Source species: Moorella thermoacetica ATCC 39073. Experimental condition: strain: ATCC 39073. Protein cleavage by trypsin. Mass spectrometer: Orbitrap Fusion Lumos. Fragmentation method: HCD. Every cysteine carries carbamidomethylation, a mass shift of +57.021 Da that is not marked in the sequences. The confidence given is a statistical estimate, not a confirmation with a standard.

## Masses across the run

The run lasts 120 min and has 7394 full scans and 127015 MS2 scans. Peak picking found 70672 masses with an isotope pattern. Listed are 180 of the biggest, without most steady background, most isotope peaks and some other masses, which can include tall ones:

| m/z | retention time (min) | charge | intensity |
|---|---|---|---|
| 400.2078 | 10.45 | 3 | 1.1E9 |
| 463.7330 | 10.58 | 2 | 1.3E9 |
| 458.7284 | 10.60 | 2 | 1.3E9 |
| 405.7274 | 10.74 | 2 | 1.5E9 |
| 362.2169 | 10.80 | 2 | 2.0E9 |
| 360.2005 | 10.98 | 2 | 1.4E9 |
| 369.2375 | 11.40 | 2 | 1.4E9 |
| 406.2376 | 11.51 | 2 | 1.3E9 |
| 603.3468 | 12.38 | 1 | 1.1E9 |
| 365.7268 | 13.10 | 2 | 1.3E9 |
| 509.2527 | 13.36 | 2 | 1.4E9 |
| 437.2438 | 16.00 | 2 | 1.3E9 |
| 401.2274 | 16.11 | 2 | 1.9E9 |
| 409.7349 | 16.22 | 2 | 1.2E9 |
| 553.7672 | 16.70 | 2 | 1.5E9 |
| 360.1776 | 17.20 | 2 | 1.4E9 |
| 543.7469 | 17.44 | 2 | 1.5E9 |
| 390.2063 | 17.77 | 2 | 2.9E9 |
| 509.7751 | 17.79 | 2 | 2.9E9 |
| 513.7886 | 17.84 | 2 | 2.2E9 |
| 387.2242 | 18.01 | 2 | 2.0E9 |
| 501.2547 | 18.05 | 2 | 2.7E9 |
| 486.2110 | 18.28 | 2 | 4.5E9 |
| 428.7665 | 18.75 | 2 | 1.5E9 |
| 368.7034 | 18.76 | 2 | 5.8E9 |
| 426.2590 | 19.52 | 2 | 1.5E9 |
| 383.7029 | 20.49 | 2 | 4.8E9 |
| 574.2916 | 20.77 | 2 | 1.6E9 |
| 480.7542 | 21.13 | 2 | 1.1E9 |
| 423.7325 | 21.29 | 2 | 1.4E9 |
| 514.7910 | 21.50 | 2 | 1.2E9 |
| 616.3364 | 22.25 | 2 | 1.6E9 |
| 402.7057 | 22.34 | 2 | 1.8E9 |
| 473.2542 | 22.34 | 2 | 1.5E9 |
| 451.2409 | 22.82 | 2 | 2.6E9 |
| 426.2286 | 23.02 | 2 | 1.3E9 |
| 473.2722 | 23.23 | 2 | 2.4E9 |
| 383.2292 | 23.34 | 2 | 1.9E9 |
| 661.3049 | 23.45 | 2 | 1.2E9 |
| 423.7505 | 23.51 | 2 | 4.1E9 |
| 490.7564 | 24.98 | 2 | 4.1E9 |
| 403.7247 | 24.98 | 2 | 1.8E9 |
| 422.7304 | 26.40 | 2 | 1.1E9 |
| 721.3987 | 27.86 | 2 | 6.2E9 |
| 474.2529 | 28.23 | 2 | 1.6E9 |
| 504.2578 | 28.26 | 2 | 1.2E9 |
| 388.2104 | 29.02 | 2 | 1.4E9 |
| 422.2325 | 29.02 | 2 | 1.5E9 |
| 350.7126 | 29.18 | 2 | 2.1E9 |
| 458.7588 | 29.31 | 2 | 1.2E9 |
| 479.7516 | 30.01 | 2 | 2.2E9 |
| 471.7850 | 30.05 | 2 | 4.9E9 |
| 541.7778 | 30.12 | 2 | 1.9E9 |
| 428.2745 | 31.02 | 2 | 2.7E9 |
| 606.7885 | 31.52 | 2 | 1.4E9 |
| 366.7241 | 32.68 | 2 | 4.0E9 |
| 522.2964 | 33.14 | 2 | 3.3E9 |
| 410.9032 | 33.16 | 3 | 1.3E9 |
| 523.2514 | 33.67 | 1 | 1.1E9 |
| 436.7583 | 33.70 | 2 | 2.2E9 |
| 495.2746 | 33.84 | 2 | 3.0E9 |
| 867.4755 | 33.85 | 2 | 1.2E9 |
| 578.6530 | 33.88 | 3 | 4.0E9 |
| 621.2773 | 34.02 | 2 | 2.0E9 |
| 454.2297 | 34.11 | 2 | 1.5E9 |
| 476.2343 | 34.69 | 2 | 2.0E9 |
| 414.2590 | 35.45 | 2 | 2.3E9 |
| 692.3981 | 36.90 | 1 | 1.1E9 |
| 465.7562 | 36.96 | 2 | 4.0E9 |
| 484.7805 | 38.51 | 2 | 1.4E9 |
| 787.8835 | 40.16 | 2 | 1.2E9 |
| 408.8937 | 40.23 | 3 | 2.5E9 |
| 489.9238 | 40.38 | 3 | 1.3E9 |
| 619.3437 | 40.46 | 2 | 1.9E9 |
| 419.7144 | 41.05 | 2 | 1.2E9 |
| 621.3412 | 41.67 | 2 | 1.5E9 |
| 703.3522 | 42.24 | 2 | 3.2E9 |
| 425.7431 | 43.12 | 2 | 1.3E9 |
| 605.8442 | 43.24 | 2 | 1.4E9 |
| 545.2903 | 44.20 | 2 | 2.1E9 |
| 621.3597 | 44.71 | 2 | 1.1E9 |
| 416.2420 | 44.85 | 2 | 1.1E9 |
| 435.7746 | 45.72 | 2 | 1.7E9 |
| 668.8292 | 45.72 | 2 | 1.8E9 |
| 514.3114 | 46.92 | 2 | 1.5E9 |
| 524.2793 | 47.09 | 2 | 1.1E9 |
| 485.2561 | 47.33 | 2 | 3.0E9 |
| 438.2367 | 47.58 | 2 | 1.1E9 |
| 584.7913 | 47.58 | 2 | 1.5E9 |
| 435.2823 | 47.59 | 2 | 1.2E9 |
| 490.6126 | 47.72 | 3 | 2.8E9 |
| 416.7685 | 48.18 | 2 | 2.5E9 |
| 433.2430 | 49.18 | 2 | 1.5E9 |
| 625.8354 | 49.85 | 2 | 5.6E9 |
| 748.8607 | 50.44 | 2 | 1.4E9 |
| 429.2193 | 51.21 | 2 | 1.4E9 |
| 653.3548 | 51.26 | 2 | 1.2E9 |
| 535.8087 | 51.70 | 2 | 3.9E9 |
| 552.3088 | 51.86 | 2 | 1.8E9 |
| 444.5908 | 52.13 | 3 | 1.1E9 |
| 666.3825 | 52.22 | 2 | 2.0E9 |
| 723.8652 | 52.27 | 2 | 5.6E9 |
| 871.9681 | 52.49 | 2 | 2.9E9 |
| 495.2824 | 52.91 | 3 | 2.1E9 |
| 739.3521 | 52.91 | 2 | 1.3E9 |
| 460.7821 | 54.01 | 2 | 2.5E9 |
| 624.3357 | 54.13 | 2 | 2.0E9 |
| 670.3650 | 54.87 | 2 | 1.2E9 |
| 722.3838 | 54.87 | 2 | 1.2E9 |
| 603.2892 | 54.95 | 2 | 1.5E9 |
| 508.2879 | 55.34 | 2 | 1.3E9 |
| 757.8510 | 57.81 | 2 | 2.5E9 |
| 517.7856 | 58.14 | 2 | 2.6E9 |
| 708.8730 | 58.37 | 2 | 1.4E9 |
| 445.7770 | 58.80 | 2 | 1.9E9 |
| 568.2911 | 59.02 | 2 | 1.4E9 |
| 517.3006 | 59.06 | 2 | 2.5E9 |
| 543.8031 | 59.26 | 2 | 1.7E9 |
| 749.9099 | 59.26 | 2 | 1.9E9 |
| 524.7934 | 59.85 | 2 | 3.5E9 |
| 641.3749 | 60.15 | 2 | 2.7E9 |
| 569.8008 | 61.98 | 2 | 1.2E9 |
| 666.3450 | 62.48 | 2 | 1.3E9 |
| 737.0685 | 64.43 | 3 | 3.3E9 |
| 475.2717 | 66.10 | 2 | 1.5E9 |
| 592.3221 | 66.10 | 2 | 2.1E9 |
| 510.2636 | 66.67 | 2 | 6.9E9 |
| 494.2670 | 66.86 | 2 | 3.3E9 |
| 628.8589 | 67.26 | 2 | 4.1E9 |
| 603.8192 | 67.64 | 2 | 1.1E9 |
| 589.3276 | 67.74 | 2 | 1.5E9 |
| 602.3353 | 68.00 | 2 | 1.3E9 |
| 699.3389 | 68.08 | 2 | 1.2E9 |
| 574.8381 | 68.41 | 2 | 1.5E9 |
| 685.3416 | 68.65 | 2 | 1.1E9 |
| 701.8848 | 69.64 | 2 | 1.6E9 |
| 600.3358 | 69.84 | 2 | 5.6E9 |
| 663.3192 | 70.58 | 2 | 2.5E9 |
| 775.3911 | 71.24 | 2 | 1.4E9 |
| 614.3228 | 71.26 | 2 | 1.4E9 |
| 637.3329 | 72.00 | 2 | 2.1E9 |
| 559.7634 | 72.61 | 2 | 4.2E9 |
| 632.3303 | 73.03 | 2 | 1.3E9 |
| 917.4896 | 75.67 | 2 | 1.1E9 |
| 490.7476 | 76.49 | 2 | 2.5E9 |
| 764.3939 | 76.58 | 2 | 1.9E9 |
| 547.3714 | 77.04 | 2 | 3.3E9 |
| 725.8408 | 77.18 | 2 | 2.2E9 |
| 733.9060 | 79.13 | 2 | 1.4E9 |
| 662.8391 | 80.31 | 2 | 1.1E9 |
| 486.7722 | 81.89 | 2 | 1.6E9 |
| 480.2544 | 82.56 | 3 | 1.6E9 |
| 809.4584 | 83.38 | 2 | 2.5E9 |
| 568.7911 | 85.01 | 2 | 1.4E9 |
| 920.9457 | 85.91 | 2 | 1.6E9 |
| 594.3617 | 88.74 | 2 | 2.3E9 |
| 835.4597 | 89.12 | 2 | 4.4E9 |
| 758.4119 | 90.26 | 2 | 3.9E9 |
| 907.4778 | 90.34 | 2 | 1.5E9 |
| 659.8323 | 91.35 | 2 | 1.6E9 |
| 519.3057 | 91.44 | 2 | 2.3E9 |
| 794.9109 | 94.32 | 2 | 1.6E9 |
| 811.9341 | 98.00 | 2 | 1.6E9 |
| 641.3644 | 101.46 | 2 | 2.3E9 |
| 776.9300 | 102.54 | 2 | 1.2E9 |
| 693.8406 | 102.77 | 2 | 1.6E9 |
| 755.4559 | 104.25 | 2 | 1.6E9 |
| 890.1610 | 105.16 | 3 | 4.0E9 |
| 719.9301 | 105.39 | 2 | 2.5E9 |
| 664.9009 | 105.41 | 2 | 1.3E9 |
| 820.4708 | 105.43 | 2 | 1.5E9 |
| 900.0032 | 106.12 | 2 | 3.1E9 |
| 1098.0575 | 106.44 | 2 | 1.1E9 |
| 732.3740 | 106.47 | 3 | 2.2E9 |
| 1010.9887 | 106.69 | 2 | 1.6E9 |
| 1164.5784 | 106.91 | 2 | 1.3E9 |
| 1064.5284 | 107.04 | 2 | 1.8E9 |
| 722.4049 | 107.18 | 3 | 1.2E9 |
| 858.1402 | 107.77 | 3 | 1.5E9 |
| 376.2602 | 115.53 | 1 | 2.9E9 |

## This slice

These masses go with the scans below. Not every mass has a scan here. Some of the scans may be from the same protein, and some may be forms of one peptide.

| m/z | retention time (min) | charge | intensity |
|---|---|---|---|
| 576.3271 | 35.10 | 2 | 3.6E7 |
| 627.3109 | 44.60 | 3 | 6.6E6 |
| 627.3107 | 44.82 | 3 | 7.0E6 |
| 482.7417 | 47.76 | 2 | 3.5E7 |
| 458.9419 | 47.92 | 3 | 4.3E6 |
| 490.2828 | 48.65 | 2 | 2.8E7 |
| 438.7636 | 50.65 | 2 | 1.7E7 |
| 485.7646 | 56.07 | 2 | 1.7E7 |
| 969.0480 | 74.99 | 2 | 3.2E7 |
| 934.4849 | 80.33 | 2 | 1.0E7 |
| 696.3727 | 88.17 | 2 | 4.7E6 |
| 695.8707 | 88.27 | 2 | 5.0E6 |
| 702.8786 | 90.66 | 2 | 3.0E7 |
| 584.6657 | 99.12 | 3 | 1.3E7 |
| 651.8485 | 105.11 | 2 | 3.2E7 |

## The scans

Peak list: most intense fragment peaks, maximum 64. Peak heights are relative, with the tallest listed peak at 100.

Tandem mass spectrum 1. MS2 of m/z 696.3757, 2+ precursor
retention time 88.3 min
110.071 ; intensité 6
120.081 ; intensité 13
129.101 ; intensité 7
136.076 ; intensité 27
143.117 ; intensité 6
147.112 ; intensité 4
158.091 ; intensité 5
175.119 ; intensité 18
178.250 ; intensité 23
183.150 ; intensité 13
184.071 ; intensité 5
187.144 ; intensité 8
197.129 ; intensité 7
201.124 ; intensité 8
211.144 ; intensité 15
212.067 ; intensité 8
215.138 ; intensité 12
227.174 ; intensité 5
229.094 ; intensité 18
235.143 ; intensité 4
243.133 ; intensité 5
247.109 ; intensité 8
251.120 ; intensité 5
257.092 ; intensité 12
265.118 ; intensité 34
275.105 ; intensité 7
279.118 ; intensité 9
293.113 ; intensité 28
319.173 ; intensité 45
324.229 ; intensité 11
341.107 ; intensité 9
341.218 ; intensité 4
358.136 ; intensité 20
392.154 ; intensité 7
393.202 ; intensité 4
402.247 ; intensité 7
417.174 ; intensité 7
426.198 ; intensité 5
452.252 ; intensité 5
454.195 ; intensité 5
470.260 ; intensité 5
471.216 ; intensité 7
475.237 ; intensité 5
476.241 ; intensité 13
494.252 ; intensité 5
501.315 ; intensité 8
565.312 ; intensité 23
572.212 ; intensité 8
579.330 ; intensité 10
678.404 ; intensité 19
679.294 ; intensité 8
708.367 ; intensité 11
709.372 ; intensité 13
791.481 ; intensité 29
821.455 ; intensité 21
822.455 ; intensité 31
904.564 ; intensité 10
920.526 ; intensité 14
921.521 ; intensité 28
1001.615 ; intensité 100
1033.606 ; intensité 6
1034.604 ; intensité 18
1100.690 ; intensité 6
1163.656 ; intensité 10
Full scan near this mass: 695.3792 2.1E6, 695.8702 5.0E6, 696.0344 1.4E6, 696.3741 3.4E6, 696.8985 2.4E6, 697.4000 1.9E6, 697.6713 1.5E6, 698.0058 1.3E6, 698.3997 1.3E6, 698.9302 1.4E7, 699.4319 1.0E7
Labelled peaks:
y7 iso1: 822.46
y8 iso1: 921.52
imm Y: 136.08
y7: 821.46
b3: 358.14
b2: 229.09
y9 iso1: 1034.60
y1: 175.12
y8: 920.53
y6 iso1: 709.37
y6: 708.37
y5: 579.33
b3-NH3: 341.11
b2-NH3: 212.07
b4: 471.22
y9: 1033.61
y1-NH3: 158.09
y8-NH3²⁺: 452.25
b4-NH3: 454.20
Match: NNELVIEAYLGR with an M+1 precursor
Estimated probability: 99%
From: Amino acid/amide ABC transporter ATP-binding protein 1, HAAT family (Moth_2499, Q2RFK8)

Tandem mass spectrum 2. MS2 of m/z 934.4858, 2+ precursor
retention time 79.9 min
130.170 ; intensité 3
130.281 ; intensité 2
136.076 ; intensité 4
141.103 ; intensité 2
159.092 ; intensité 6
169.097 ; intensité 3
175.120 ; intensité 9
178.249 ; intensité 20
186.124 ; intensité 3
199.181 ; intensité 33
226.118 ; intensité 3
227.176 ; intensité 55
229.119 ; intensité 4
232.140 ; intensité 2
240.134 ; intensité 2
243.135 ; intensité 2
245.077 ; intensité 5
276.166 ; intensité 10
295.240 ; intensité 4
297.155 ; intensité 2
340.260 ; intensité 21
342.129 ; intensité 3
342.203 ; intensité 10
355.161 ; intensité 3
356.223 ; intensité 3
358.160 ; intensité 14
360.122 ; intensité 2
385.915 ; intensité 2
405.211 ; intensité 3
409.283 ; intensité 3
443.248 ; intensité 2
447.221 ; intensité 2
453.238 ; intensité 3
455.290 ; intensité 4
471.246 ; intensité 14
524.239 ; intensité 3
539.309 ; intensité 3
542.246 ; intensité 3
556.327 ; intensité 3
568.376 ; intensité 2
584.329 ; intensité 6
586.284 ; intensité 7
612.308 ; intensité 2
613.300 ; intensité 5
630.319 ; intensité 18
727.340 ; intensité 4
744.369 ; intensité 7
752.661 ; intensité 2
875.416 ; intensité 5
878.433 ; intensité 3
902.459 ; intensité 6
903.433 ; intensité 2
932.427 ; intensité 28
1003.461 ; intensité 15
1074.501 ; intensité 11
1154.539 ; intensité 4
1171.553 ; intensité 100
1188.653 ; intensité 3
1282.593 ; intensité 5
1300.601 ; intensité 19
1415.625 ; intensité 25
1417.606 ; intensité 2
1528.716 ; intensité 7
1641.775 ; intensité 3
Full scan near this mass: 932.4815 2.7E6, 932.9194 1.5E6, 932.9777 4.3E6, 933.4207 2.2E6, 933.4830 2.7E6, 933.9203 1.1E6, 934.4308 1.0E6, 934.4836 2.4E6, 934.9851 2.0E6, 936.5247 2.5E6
Labelled peaks:
y11: 1171.55
b2: 227.18
a2: 199.18
y8: 932.43
y13: 1415.63
b3: 340.26
y12: 1300.60
y5: 630.32
y9: 1003.46
int. LLDE: 471.25
int. LDE: 358.16
y10: 1074.50
y2: 276.17
int. LLD: 342.20
y1: 175.12
y11²⁺: 586.28
y6: 744.37
y14: 1528.72
y5-NH3: 613.30
y12-H2O: 1282.59
int. DE: 245.08
y7: 875.42
int. LD: 229.12
y11-NH3: 1154.54
y6-NH3: 727.34
int. LLLD: 455.29
y15: 1641.78
int. PA: 169.10
int. PQE: 355.16
int. DEP: 342.13
int. PQ: 226.12
y3: 405.21
b5: 568.38
int. PAA: 240.13
int. PA-CO: 141.10
int. PAAG: 297.16
y5-H2O: 612.31
Match: LLLLDEPAAGMNPQETR
Estimated probability: 99%
From: Amino acid/amide ABC transporter ATP-binding protein 1, HAAT family (Moth_2499, Q2RFK8)

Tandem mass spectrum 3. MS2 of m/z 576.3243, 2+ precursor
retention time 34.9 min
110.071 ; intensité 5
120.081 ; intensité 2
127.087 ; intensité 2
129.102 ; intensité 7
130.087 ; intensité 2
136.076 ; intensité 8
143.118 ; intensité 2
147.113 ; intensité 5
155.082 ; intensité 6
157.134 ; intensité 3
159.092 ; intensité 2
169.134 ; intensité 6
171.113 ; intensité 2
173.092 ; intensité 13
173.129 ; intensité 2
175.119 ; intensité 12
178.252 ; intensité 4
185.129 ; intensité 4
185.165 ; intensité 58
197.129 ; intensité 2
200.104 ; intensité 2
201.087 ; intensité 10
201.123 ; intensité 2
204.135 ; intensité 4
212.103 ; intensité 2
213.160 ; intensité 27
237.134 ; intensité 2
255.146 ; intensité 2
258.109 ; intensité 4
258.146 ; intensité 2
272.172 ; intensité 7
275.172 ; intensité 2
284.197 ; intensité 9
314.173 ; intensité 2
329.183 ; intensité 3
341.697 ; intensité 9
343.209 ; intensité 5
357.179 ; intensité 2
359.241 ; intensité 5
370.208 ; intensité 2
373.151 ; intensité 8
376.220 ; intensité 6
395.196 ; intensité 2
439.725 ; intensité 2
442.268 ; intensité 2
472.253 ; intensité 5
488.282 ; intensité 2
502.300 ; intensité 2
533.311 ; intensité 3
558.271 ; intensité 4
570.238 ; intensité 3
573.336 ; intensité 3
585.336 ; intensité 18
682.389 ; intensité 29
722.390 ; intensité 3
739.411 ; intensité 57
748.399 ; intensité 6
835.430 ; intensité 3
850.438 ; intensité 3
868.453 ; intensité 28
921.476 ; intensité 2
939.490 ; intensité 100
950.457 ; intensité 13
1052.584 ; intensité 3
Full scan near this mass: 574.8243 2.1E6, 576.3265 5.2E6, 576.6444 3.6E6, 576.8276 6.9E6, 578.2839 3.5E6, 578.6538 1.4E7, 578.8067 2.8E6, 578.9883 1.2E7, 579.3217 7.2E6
Labelled peaks:
y9: 939.49
a2: 185.17
y7: 739.41
y6: 682.39
y8: 868.45
b2: 213.16
y5: 585.34
y1: 175.12
y6²⁺: 341.70
b3: 284.20
int. GP: 155.08
y3: 359.24
int. IA: 185.13
int. AEG: 258.11
y7-NH3: 722.39
y8-H2O: 850.44
int. IA-CO: 157.13
y4: 488.28
int. IAE: 314.17
int. GP-CO: 127.09
y9-H2O: 921.48
y7²⁺: 370.21
Match: VIAEGPPEAIR
Estimated probability: 99%
From: Amino acid/amide ABC transporter ATP-binding protein 1, HAAT family (Moth_2499, Q2RFK8)
Probable second peptide in the scan: AEDSYLEAPR (2+, m/z 575.77): b2 201.09, y2 272.17, y3 343.21, y4 472.25, y6 748.40, y7 835.43, y8 950.46

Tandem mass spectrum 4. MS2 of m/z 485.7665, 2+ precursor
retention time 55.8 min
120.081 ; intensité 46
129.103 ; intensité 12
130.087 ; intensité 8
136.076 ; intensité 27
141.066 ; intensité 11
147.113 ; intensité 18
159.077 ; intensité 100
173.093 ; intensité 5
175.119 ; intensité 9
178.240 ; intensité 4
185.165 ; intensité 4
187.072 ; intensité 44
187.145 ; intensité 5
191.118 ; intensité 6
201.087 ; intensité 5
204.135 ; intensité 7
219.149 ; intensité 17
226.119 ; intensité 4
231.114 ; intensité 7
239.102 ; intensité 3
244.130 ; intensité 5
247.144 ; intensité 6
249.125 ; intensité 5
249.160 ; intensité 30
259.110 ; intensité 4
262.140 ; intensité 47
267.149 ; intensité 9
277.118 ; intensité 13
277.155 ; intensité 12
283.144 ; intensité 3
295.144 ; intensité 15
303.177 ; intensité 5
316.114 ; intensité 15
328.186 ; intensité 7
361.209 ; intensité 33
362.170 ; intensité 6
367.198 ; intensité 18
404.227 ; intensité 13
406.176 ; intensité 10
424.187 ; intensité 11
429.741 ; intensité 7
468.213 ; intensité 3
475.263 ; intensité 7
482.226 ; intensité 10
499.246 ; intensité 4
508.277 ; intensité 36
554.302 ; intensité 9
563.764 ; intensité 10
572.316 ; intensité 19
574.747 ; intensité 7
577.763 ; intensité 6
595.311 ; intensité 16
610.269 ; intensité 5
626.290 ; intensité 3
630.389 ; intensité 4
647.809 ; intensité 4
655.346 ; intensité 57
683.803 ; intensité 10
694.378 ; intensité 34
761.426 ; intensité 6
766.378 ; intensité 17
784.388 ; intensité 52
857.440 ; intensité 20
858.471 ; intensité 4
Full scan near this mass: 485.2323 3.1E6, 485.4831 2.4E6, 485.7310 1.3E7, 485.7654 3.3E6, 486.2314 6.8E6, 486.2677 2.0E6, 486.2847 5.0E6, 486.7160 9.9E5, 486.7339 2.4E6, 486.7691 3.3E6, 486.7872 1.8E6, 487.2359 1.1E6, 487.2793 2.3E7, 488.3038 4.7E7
Labelled peaks:
y6: 694.38
a2: 249.16
imm Y: 136.08
y7: 857.44
y1: 147.11
y3: 367.20
y5: 595.31
b2: 277.16
y1-H2O: 129.10
y4: 482.23
y1-NH3: 130.09
y2: 204.14
int. VLD: 328.19
Match: IYVLDYGK
Estimated probability: 99%
From: Amino acid/amide ABC transporter ATP-binding protein 1, HAAT family (Moth_2499, Q2RFK8)
Probable second peptide in the scan: DAEFFVDK (2+, m/z 485.73): b2 187.07, y2 262.14, b3 316.11, y3 361.21, y4 508.28, y5 655.35, y6 784.39

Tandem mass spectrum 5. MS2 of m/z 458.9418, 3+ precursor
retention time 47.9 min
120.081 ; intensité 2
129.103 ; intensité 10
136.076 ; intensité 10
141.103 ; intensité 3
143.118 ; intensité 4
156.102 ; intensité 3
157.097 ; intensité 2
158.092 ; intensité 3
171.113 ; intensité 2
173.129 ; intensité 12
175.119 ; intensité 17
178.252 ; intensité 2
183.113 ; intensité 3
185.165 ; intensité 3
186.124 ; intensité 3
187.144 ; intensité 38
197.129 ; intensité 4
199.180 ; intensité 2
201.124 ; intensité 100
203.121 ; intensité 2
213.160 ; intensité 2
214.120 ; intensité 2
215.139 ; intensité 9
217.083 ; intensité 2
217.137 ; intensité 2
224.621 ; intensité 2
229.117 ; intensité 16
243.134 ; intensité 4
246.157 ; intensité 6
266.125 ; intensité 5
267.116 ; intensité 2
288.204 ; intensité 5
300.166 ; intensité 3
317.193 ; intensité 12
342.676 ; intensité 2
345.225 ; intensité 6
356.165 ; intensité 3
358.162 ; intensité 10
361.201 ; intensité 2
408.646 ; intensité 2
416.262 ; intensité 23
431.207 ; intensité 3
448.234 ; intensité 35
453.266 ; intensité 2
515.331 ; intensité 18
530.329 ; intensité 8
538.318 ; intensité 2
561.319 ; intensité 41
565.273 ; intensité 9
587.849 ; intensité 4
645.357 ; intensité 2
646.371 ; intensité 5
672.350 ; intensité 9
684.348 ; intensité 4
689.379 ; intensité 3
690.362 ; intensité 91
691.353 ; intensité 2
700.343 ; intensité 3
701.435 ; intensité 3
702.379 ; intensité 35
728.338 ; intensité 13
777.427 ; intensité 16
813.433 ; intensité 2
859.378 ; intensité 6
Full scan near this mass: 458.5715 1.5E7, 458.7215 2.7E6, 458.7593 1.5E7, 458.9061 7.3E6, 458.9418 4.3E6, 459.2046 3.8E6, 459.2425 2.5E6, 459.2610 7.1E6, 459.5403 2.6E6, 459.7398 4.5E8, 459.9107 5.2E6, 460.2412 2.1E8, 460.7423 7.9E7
Labelled peaks:
b2: 201.12
y1: 175.12
y6: 777.43
a2: 173.13
imm Y: 136.08
y10²⁺: 587.85
y1-NH3: 158.09
b2-H2O: 183.11
y3-H2O²⁺: 186.12
y9²⁺: 538.32
y7²⁺: 453.27
Match: SLVGLKPYQITR
Estimated probability: 60%
From: Amino acid/amide ABC transporter ATP-binding protein 1, HAAT family (Moth_2499, Q2RFK8), if the peptide is right
Probable second peptide in the scan: HQLGEYMVAVAR (3+, m/z 458.57): y2 246.16, b2 266.13, y3 345.23, y4 416.26, y5 515.33, b5 565.27, y6 646.37, b6 728.34, b7 859.38

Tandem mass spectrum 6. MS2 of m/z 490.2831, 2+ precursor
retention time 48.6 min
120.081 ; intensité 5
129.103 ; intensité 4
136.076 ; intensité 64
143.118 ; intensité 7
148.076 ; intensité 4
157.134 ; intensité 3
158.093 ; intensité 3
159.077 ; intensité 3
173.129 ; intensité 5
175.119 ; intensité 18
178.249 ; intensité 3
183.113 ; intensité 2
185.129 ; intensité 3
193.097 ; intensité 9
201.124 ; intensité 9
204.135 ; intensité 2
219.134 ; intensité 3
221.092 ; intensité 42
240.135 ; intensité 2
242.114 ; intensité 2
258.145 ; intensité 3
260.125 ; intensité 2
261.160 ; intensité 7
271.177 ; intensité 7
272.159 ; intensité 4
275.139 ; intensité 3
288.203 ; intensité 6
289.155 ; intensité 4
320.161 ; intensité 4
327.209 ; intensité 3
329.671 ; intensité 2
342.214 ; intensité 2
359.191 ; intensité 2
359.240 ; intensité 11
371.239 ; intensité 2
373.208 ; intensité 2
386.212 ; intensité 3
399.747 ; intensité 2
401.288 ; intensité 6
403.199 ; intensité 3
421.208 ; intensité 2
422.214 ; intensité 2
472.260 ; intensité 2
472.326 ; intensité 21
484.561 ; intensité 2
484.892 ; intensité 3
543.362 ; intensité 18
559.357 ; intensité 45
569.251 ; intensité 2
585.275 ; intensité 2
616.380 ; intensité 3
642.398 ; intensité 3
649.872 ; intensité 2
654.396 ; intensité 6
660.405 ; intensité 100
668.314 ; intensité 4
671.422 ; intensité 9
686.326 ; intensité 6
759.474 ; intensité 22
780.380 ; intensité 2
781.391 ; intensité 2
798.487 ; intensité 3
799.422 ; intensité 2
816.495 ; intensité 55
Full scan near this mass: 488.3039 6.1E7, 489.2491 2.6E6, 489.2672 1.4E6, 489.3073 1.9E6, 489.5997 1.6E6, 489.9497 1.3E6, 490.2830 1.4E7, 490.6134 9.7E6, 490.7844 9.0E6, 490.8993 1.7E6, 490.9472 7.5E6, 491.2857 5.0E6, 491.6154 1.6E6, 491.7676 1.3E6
Labelled peaks:
y6: 660.41
imm Y: 136.08
y8: 816.50
y5: 559.36
b2: 221.09
y7: 759.47
y4: 472.33
y1: 175.12
int. VT: 201.12
a2: 193.10
y2-NH3: 271.18
y2: 288.20
y3: 401.29
int. VT-CO: 173.13
b3: 320.16
int. SAI: 272.16
int. GVT: 258.15
y6-H2O: 642.40
int. AI-CO: 157.13
y1-NH3: 158.09
y8-H2O: 798.49
b4-H2O: 403.20
int. SA: 159.08
int. AI: 185.13
int. TSA-H2O: 242.11
int. TSAI: 373.21
int. VT-H2O: 183.11
int. TSA: 260.13
int. VTSA: 359.19
int. GVT-H2O: 240.14
b4: 421.21
y7-H2O²⁺: 371.24
y8-H2O²⁺: 399.75
Match: YGVTSAILR
Estimated probability: 99%
From: Amino acid/amide ABC transporter ATP-binding protein 1, HAAT family (Moth_2499, Q2RFK8)
Probable second peptide in the scan: VGQHYTIQAIAIR (3+, m/z 490.61): y3 359.24, b4 422.21, y5 543.36, b5 585.28, y6 671.42, b6 686.33

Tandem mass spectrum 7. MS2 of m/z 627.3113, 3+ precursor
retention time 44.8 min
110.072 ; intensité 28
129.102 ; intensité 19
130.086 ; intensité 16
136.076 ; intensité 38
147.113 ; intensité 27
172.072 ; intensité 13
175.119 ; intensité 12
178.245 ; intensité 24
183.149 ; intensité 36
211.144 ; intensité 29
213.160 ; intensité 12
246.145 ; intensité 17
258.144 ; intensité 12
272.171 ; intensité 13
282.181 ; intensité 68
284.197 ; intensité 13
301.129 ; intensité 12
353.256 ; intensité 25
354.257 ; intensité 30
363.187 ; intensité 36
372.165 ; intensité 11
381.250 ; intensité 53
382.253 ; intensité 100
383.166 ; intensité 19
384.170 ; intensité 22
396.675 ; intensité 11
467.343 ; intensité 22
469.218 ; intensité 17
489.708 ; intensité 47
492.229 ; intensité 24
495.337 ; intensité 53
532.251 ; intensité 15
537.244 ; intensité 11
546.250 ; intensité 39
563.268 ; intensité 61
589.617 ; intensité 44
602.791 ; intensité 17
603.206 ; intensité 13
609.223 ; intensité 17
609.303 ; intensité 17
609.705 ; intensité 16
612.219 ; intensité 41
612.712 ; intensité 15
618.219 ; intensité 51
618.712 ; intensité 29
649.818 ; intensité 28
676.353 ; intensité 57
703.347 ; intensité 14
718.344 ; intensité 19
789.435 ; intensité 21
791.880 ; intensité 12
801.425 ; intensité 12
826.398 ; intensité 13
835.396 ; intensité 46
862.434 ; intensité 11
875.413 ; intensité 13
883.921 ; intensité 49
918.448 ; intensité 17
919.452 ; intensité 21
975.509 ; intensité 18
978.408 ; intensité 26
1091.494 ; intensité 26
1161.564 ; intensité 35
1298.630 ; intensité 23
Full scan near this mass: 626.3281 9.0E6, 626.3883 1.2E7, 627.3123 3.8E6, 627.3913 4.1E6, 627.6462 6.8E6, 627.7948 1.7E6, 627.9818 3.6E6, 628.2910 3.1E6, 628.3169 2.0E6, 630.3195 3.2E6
Labelled peaks:
y5: 563.27
y6: 676.35
y16²⁺: 883.92
y15²⁺: 835.40
y16³⁺: 589.62
b10²⁺: 546.25
y3: 363.19
a2: 183.15
y11: 1161.56
b2: 211.14
imm H: 110.07
y12²⁺: 649.82
y1: 147.11
b10: 1091.49
y4: 492.23
y12: 1298.63
y7: 789.44
y13²⁺: 718.34
y1-H2O: 129.10
y9: 975.51
b11²⁺: 602.79
int. PSFH: 469.22
y1-NH3: 130.09
y15-H2O²⁺: 826.40
y16-NH3²⁺: 875.41
y14²⁺: 791.88
y2-H2O: 258.14
int. SFH: 372.17
b10-H2O²⁺: 537.24
Match: LPSFHHGEGEILAESEK
Estimated probability: 99%
From: Amino acid/amide ABC transporter ATP-binding protein 1, HAAT family (Moth_2499, Q2RFK8)

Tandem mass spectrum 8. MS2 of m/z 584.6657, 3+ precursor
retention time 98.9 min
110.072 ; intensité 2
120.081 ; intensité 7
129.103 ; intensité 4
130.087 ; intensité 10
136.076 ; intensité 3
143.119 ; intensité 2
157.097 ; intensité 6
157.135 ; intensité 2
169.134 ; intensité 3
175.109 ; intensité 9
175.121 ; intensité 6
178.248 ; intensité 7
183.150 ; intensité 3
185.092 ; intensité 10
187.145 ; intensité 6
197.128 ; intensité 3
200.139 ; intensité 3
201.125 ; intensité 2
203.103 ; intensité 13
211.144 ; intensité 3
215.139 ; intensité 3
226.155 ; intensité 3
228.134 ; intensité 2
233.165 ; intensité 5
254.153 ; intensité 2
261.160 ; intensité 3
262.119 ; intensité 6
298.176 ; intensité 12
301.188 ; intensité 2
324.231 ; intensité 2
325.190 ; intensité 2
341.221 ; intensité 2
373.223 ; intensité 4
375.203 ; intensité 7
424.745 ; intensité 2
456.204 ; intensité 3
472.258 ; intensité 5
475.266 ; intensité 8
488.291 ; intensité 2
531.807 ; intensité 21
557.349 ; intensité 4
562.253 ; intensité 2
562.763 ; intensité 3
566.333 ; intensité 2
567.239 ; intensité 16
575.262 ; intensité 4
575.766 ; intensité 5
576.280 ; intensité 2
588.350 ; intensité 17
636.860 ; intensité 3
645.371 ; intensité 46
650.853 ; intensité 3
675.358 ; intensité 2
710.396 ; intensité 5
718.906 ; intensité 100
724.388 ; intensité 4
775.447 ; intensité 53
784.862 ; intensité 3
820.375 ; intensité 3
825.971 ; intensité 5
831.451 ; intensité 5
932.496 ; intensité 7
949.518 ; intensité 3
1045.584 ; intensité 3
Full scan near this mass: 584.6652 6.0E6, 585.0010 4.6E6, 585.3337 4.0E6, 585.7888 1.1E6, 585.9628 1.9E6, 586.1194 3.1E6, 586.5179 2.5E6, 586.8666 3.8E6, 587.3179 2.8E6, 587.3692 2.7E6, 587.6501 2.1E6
Labelled peaks:
y12²⁺: 718.91
y13²⁺: 775.45
y11²⁺: 645.37
y9²⁺: 531.81
y10²⁺: 588.35
b2: 203.10
b3-H2O: 298.18
b2-H2O: 185.09
a2: 175.11
y8²⁺: 475.27
imm F: 120.08
int. IFN: 375.20
y8-NH3: 932.50
int. TI-CO: 187.15
int. FN: 262.12
int. GV: 157.10
y1: 175.12
y14²⁺: 825.97
int. IF-CO: 233.17
y12-NH3²⁺: 710.40
y7-NH3: 831.45
y3: 373.22
int. GV-CO: 129.10
imm Y: 136.08
int. NL-CO: 200.14
y11-NH3²⁺: 636.86
y8: 949.52
int. IF: 261.16
int. TI: 215.14
y9-NH3: 1045.58
int. TI-H2O: 197.13
y5-NH3: 675.36
int. NL: 228.13
y7²⁺: 424.75
int. NLL: 341.22
int. IFNL: 488.29
Match: TTIFNLLTGVYRPTR
Estimated probability: 99%
From: Amino acid/amide ABC transporter ATP-binding protein 1, HAAT family (Moth_2499, Q2RFK8)

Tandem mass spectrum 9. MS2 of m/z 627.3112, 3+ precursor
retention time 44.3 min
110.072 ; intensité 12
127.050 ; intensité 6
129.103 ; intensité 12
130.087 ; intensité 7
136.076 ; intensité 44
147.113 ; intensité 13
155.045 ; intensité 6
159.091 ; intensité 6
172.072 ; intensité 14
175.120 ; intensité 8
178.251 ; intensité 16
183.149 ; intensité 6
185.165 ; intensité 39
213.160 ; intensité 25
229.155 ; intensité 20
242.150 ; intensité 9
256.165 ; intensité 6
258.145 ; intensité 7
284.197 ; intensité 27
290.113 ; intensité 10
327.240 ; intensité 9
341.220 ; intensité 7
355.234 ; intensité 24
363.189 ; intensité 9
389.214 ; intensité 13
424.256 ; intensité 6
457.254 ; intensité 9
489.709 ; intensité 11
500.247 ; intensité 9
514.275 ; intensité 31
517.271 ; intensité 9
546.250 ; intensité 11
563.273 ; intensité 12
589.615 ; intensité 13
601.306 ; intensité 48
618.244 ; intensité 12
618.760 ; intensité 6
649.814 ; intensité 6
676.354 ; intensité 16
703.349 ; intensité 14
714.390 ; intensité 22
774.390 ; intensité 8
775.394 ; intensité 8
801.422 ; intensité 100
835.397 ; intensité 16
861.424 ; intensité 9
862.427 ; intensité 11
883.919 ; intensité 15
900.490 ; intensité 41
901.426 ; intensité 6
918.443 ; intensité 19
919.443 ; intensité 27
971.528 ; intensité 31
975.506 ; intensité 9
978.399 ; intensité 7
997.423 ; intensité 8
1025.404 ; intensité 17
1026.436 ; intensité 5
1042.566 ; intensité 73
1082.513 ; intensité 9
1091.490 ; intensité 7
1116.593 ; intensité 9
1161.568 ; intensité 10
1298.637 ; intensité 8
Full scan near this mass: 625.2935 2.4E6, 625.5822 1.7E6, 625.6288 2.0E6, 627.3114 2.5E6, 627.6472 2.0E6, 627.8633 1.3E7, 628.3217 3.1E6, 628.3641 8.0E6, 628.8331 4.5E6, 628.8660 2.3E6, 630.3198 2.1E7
The same precursor as scan 7 and at about the same time. Shared peaks include that scan's y6, y9, y11, y12, y12²⁺, y15²⁺, y16²⁺ and y16³⁺.
Labelled peaks:
y6: 676.35
y15²⁺: 835.40
y16²⁺: 883.92
y1: 147.11
y16³⁺: 589.62
imm H: 110.07
y5: 563.27
y1-H2O: 129.10
b10²⁺: 546.25
y11: 1161.57
y3: 363.19
y9: 975.51
y12: 1298.64
y2-H2O: 258.15
b10: 1091.49
y1-NH3: 130.09
a2: 183.15
y12²⁺: 649.81
Match: LPSFHHGEGEILAESEK
Estimated probability: 99%
From: Amino acid/amide ABC transporter ATP-binding protein 1, HAAT family (Moth_2499, Q2RFK8)
Probable second peptide in the scan: VIAAVSLSGPANR (2+, m/z 627.86): y1 175.12, b2 213.16, b3 284.20, b4 355.23, y4 457.25, y5 514.28, y6 601.31, y7 714.39, y8 801.42, y9 900.49, y10 971.53, y11 1042.57

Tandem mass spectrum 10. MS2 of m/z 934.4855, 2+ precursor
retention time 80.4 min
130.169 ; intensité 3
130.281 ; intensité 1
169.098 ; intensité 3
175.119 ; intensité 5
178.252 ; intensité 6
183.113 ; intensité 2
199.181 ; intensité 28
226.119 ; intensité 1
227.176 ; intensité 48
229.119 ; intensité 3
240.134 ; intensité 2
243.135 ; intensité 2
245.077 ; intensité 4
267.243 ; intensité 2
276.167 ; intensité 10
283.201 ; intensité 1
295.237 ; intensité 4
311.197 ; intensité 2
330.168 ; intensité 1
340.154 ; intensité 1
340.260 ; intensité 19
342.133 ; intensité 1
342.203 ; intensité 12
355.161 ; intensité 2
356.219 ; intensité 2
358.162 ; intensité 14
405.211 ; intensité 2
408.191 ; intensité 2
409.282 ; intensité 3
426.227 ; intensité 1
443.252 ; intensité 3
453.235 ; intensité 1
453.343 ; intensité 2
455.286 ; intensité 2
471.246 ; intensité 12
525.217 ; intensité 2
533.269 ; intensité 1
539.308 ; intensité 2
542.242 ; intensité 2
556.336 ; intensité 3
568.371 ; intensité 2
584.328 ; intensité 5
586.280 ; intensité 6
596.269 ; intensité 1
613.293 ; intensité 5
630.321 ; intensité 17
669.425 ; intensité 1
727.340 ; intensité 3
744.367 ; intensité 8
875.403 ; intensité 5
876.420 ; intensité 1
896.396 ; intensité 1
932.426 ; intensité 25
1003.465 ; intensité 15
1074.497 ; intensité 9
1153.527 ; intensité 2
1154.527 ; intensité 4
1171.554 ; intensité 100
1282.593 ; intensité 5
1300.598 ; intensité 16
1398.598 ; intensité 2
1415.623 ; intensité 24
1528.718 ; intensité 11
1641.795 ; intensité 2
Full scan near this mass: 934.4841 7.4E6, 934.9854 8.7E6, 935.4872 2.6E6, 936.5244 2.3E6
Same precursor as scan 2 and at about the same time. The peaks in common include scan 2's y9, y10, y11, y11²⁺, y12, y13, y14 and y15.
Labelled peaks:
y11: 1171.55
b2: 227.18
a2: 199.18
y8: 932.43
y13: 1415.62
b3: 340.26
y5: 630.32
y12: 1300.60
y9: 1003.47
int. LDE: 358.16
int. LLDE: 471.25
int. LLD: 342.20
y14: 1528.72
y2: 276.17
y10: 1074.50
y6: 744.37
y11²⁺: 586.28
y12-H2O: 1282.59
y5-NH3: 613.29
y1: 175.12
y7: 875.40
y11-NH3: 1154.53
int. DE: 245.08
y6-NH3: 727.34
int. LD: 229.12
int. PA: 169.10
int. PAA: 240.13
y3: 405.21
y13-NH3: 1398.60
int. LLLD: 455.29
y15: 1641.80
int. PAAGMN: 542.24
int. PQE: 355.16
b4: 453.34
b5: 568.37
int. PQ: 226.12
y4: 533.27
int. DEP: 342.13
Match: LLLLDEPAAGMNPQETR
Estimated probability: 99%
From: Amino acid/amide ABC transporter ATP-binding protein 1, HAAT family (Moth_2499, Q2RFK8)

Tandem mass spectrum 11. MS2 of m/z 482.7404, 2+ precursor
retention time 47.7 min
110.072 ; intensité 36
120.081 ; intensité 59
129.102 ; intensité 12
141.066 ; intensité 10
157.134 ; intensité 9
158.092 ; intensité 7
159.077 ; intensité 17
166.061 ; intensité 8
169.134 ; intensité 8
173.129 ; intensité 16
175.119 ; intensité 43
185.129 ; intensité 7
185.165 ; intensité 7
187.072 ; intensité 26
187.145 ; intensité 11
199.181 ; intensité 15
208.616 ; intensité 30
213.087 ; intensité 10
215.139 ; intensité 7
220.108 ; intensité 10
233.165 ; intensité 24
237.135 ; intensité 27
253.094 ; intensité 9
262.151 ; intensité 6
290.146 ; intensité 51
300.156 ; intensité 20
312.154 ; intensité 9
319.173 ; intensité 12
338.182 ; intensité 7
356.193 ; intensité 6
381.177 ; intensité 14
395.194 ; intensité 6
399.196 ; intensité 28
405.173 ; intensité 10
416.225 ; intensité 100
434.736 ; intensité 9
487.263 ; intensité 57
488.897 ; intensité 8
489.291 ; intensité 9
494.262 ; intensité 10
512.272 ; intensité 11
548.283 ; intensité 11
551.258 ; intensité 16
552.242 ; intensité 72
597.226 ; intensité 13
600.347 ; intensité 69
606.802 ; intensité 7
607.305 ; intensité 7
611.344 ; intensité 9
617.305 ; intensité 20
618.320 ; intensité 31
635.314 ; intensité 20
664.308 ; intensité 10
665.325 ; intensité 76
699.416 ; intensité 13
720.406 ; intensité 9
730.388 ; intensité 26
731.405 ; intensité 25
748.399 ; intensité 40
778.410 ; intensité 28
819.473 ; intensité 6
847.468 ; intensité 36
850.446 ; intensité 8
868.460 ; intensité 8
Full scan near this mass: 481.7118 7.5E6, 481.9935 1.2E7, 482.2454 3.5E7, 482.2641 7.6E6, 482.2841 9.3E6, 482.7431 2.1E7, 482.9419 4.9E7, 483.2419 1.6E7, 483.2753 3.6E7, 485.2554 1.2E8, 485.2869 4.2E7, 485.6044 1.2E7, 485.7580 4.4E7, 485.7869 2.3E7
Labelled peaks:
y5: 665.33
y4: 552.24
imm F: 120.08
y2: 290.15
y1: 175.12
y6: 778.41
b2: 187.07
b3: 300.16
a2: 159.08
y3: 405.17
y1-NH3: 158.09
Match: GEIIFDDR
Estimated probability: 99%
From: Amino acid/amide ABC transporter ATP-binding protein 1, HAAT family (Moth_2499, Q2RFK8)
Probable second peptide in the scan: VHPDVSLVIAPGSR (3+, m/z 482.94): b2 237.14, y2 262.15, y3 319.17, y4 416.23, y5 487.26, b5 548.28, y6 600.35, b6 635.31, y7 699.42, b7 748.40, b8 847.47

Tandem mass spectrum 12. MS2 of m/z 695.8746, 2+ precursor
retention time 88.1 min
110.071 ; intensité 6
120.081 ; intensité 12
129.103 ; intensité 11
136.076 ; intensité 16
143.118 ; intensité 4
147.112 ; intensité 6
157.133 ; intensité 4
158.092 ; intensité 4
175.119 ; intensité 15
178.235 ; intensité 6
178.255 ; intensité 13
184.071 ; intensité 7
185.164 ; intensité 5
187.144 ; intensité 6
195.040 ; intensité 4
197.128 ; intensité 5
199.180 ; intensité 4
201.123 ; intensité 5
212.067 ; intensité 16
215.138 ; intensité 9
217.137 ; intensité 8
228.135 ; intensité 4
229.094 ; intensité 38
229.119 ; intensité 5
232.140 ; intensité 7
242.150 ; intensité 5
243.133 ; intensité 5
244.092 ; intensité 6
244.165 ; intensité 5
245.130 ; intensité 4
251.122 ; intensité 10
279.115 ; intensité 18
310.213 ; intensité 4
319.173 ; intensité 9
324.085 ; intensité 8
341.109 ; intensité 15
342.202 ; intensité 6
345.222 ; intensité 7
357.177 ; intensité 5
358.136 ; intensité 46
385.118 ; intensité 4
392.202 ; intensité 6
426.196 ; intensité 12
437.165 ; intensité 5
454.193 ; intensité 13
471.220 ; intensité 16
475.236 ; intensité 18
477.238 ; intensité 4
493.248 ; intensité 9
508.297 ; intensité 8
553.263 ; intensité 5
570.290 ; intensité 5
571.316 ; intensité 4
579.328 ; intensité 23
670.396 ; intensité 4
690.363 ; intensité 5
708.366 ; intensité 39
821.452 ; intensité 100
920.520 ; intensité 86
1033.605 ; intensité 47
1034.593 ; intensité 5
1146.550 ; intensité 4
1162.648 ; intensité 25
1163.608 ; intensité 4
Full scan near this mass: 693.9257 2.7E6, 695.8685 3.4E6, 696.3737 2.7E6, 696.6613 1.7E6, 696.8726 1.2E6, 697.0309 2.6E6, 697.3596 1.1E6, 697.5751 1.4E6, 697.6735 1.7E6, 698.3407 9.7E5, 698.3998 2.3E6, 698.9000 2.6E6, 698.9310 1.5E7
Labelled peaks:
y7: 821.45
y8: 920.52
y9: 1033.61
b3: 358.14
y6: 708.37
b2: 229.09
y10: 1162.65
y5: 579.33
b2-NH3: 212.07
imm Y: 136.08
b4: 471.22
b3-NH3: 341.11
y1: 175.12
b4-NH3: 454.19
int. EL-CO: 215.14
y2: 232.14
y3: 345.22
int. ELV: 342.20
int. NE: 244.09
int. NEL: 357.18
int. EL: 243.13
b5: 570.29
y6-H2O: 690.36
b5-NH3: 553.26
y1-NH3: 158.09
int. IEAY: 477.24
Match: NNELVIEAYLGR
Estimated probability: 90%
From: Amino acid/amide ABC transporter ATP-binding protein 1, HAAT family (Moth_2499, Q2RFK8)

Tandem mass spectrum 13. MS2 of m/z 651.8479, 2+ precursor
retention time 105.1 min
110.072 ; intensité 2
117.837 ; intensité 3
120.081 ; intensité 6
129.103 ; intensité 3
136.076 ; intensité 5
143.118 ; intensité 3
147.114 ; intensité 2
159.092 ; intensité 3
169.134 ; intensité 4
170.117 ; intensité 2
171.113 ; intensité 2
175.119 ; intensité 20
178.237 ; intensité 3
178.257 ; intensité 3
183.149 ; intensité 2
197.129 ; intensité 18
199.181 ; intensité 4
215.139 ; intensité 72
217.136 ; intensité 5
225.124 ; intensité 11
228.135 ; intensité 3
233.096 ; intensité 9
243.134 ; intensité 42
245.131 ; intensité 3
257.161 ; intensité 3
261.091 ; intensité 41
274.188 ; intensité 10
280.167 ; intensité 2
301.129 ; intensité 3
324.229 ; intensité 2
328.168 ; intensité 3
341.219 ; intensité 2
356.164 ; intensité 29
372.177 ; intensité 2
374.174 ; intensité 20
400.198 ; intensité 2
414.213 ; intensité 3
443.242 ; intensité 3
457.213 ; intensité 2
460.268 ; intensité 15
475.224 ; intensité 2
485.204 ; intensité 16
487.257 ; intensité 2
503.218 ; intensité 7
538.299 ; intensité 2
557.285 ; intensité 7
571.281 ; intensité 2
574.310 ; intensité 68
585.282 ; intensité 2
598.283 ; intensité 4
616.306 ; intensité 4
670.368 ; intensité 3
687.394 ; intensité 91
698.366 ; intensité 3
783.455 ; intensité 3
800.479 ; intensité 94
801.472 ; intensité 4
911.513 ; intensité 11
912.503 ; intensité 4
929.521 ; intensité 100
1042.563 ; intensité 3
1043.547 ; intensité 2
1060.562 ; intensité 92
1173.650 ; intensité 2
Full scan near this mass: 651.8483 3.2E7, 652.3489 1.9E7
Labelled peaks:
y7: 929.52
y6: 800.48
y8: 1060.56
y5: 687.39
a2: 215.14
y4: 574.31
b2: 243.13
int. ME: 261.09
b3-H2O: 356.16
b3: 374.17
y1: 175.12
b4-H2O: 485.20
y3: 460.27
y7-H2O: 911.51
b2-H2O: 225.12
y2: 274.19
int. ME-CO: 233.10
b4: 503.22
y4-NH3: 557.29
int. LM-CO: 217.14
y7-NH3: 912.50
b5: 616.31
y3-NH3: 443.24
y5-NH3: 670.37
y6-NH3: 783.46
int. LM: 245.13
imm W: 159.09
y2-NH3: 257.16
int. INW: 414.21
int. NW: 301.13
int. IN: 228.14
int. LIN: 341.22
y9: 1173.65
int. LMEL: 487.26
int. NWV: 400.20
a4: 475.22
Match: ELMELINWVR
Estimated probability: 99%
From: Amino acid/amide ABC transporter ATP-binding protein 1, HAAT family (Moth_2499, Q2RFK8)

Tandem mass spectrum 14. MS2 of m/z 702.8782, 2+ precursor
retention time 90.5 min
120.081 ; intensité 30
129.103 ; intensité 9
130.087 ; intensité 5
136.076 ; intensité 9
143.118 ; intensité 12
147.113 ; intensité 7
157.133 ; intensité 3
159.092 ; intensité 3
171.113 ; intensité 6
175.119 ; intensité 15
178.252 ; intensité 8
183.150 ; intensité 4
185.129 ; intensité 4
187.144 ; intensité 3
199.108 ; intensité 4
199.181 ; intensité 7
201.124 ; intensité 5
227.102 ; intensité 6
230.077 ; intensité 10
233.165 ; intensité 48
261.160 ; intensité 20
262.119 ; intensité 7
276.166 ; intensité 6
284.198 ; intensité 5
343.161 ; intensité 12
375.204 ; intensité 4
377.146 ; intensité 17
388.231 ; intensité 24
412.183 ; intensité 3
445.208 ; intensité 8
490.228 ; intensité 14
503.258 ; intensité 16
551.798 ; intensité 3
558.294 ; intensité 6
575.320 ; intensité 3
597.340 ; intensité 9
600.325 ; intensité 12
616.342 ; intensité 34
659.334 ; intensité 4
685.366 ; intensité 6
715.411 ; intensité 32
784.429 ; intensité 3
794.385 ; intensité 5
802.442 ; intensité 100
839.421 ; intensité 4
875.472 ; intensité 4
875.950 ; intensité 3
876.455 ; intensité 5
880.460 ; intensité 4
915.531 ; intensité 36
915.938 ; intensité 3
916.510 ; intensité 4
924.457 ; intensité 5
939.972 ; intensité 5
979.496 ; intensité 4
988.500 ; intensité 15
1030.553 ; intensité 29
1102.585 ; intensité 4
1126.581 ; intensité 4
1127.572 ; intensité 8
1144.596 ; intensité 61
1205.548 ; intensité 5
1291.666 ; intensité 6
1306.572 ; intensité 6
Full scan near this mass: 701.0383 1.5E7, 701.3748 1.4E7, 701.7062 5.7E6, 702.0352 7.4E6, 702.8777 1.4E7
Labelled peaks:
y7: 802.44
y10: 1144.60
a2: 233.17
y8: 915.53
y5: 616.34
y6: 715.41
imm F: 120.08
y9: 1030.55
y3: 388.23
b2: 261.16
int. FND: 377.15
y4: 503.26
y1: 175.12
b4: 490.23
int. NDL: 343.16
int. ND: 230.08
y10-NH3: 1127.57
int. FN: 262.12
y11: 1291.67
int. LS: 201.12
y10-H2O: 1126.58
b3: 375.20
y7-H2O: 784.43
Match: LFNDLSVLDNVR
Estimated probability: 99%
From: Amino acid/amide ABC transporter ATP-binding protein 1, HAAT family (Moth_2499, Q2RFK8)

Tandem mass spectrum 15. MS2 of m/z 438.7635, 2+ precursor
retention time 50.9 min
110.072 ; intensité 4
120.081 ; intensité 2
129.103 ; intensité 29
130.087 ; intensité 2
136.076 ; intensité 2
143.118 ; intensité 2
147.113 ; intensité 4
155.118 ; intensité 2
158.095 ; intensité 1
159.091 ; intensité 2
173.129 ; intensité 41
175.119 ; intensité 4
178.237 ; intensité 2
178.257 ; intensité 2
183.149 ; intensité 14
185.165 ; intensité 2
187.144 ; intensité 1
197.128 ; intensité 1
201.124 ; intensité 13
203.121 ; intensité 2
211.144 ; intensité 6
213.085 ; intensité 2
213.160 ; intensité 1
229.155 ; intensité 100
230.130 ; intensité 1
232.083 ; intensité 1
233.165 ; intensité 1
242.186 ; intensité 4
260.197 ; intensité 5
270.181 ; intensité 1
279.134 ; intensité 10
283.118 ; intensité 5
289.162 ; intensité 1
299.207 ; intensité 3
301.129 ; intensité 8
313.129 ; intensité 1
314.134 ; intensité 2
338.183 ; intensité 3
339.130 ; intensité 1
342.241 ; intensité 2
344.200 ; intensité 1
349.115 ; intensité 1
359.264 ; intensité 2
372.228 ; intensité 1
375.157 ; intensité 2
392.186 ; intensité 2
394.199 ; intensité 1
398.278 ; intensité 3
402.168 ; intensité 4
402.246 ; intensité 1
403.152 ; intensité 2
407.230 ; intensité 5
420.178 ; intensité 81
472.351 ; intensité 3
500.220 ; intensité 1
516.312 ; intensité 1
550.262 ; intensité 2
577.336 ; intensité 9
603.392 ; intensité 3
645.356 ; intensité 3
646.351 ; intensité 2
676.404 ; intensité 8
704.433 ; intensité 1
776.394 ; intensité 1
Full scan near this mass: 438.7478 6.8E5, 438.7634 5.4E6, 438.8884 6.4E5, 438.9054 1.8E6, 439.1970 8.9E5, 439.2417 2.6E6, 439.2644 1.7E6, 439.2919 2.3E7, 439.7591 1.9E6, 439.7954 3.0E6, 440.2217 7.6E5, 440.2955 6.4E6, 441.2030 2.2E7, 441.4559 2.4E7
Labelled peaks:
a2: 173.13
b2: 201.12
y2: 279.13
y5: 577.34
y6: 676.40
y3: 407.23
int. GLK: 299.21
int. VGLK: 398.28
imm Y: 136.08
int. LVG: 270.18
Match: SLVGLKPY
Estimated probability: 40%
From: Amino acid/amide ABC transporter ATP-binding protein 1, HAAT family (Moth_2499, Q2RFK8), if the peptide is right

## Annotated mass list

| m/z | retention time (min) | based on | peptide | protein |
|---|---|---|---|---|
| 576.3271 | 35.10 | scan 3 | VIAEGPPEAIR | Amino acid/amide ABC transporter ATP-binding protein 1, HAAT family (Q2RFK8) |
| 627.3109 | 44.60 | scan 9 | LPSFHHGEGEILAESEK | Amino acid/amide ABC transporter ATP-binding protein 1, HAAT family (Q2RFK8) |
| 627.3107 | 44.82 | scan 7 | LPSFHHGEGEILAESEK | Amino acid/amide ABC transporter ATP-binding protein 1, HAAT family (Q2RFK8) |
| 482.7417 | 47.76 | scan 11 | GEIIFDDR | Amino acid/amide ABC transporter ATP-binding protein 1, HAAT family (Q2RFK8) |
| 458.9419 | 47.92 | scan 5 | SLVGLKPYQITR (uncertain) | Amino acid/amide ABC transporter ATP-binding protein 1, HAAT family (Q2RFK8), if the peptide is right |
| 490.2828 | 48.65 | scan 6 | YGVTSAILR | Amino acid/amide ABC transporter ATP-binding protein 1, HAAT family (Q2RFK8) |
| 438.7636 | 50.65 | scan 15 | SLVGLKPY (only a guess) | Amino acid/amide ABC transporter ATP-binding protein 1, HAAT family (Q2RFK8), if the peptide is right |
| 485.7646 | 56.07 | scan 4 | IYVLDYGK | Amino acid/amide ABC transporter ATP-binding protein 1, HAAT family (Q2RFK8) |
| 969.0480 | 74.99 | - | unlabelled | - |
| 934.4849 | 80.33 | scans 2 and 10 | LLLLDEPAAGMNPQETR | Amino acid/amide ABC transporter ATP-binding protein 1, HAAT family (Q2RFK8) |
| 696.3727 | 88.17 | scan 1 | NNELVIEAYLGR with an M+1 precursor | Amino acid/amide ABC transporter ATP-binding protein 1, HAAT family (Q2RFK8) |
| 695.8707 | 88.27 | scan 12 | NNELVIEAYLGR | Amino acid/amide ABC transporter ATP-binding protein 1, HAAT family (Q2RFK8) |
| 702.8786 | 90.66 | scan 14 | LFNDLSVLDNVR | Amino acid/amide ABC transporter ATP-binding protein 1, HAAT family (Q2RFK8) |
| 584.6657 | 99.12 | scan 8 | TTIFNLLTGVYRPTR | Amino acid/amide ABC transporter ATP-binding protein 1, HAAT family (Q2RFK8) |
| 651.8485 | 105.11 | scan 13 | ELMELINWVR | Amino acid/amide ABC transporter ATP-binding protein 1, HAAT family (Q2RFK8) |

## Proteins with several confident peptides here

- Scans 1, 2, 3, 4, 6, 7, 8, 9, 10, 11, 12, 13 and 14: 10 peptides of Amino acid/amide ABC transporter ATP-binding protein 1, HAAT family (Moth_2499, Q2RFK8). These scans cover residues 43-65, 89-100, 109-134, 172-198 and 222-252 of its 264 residues. Scans 5 and 15 may belong here too.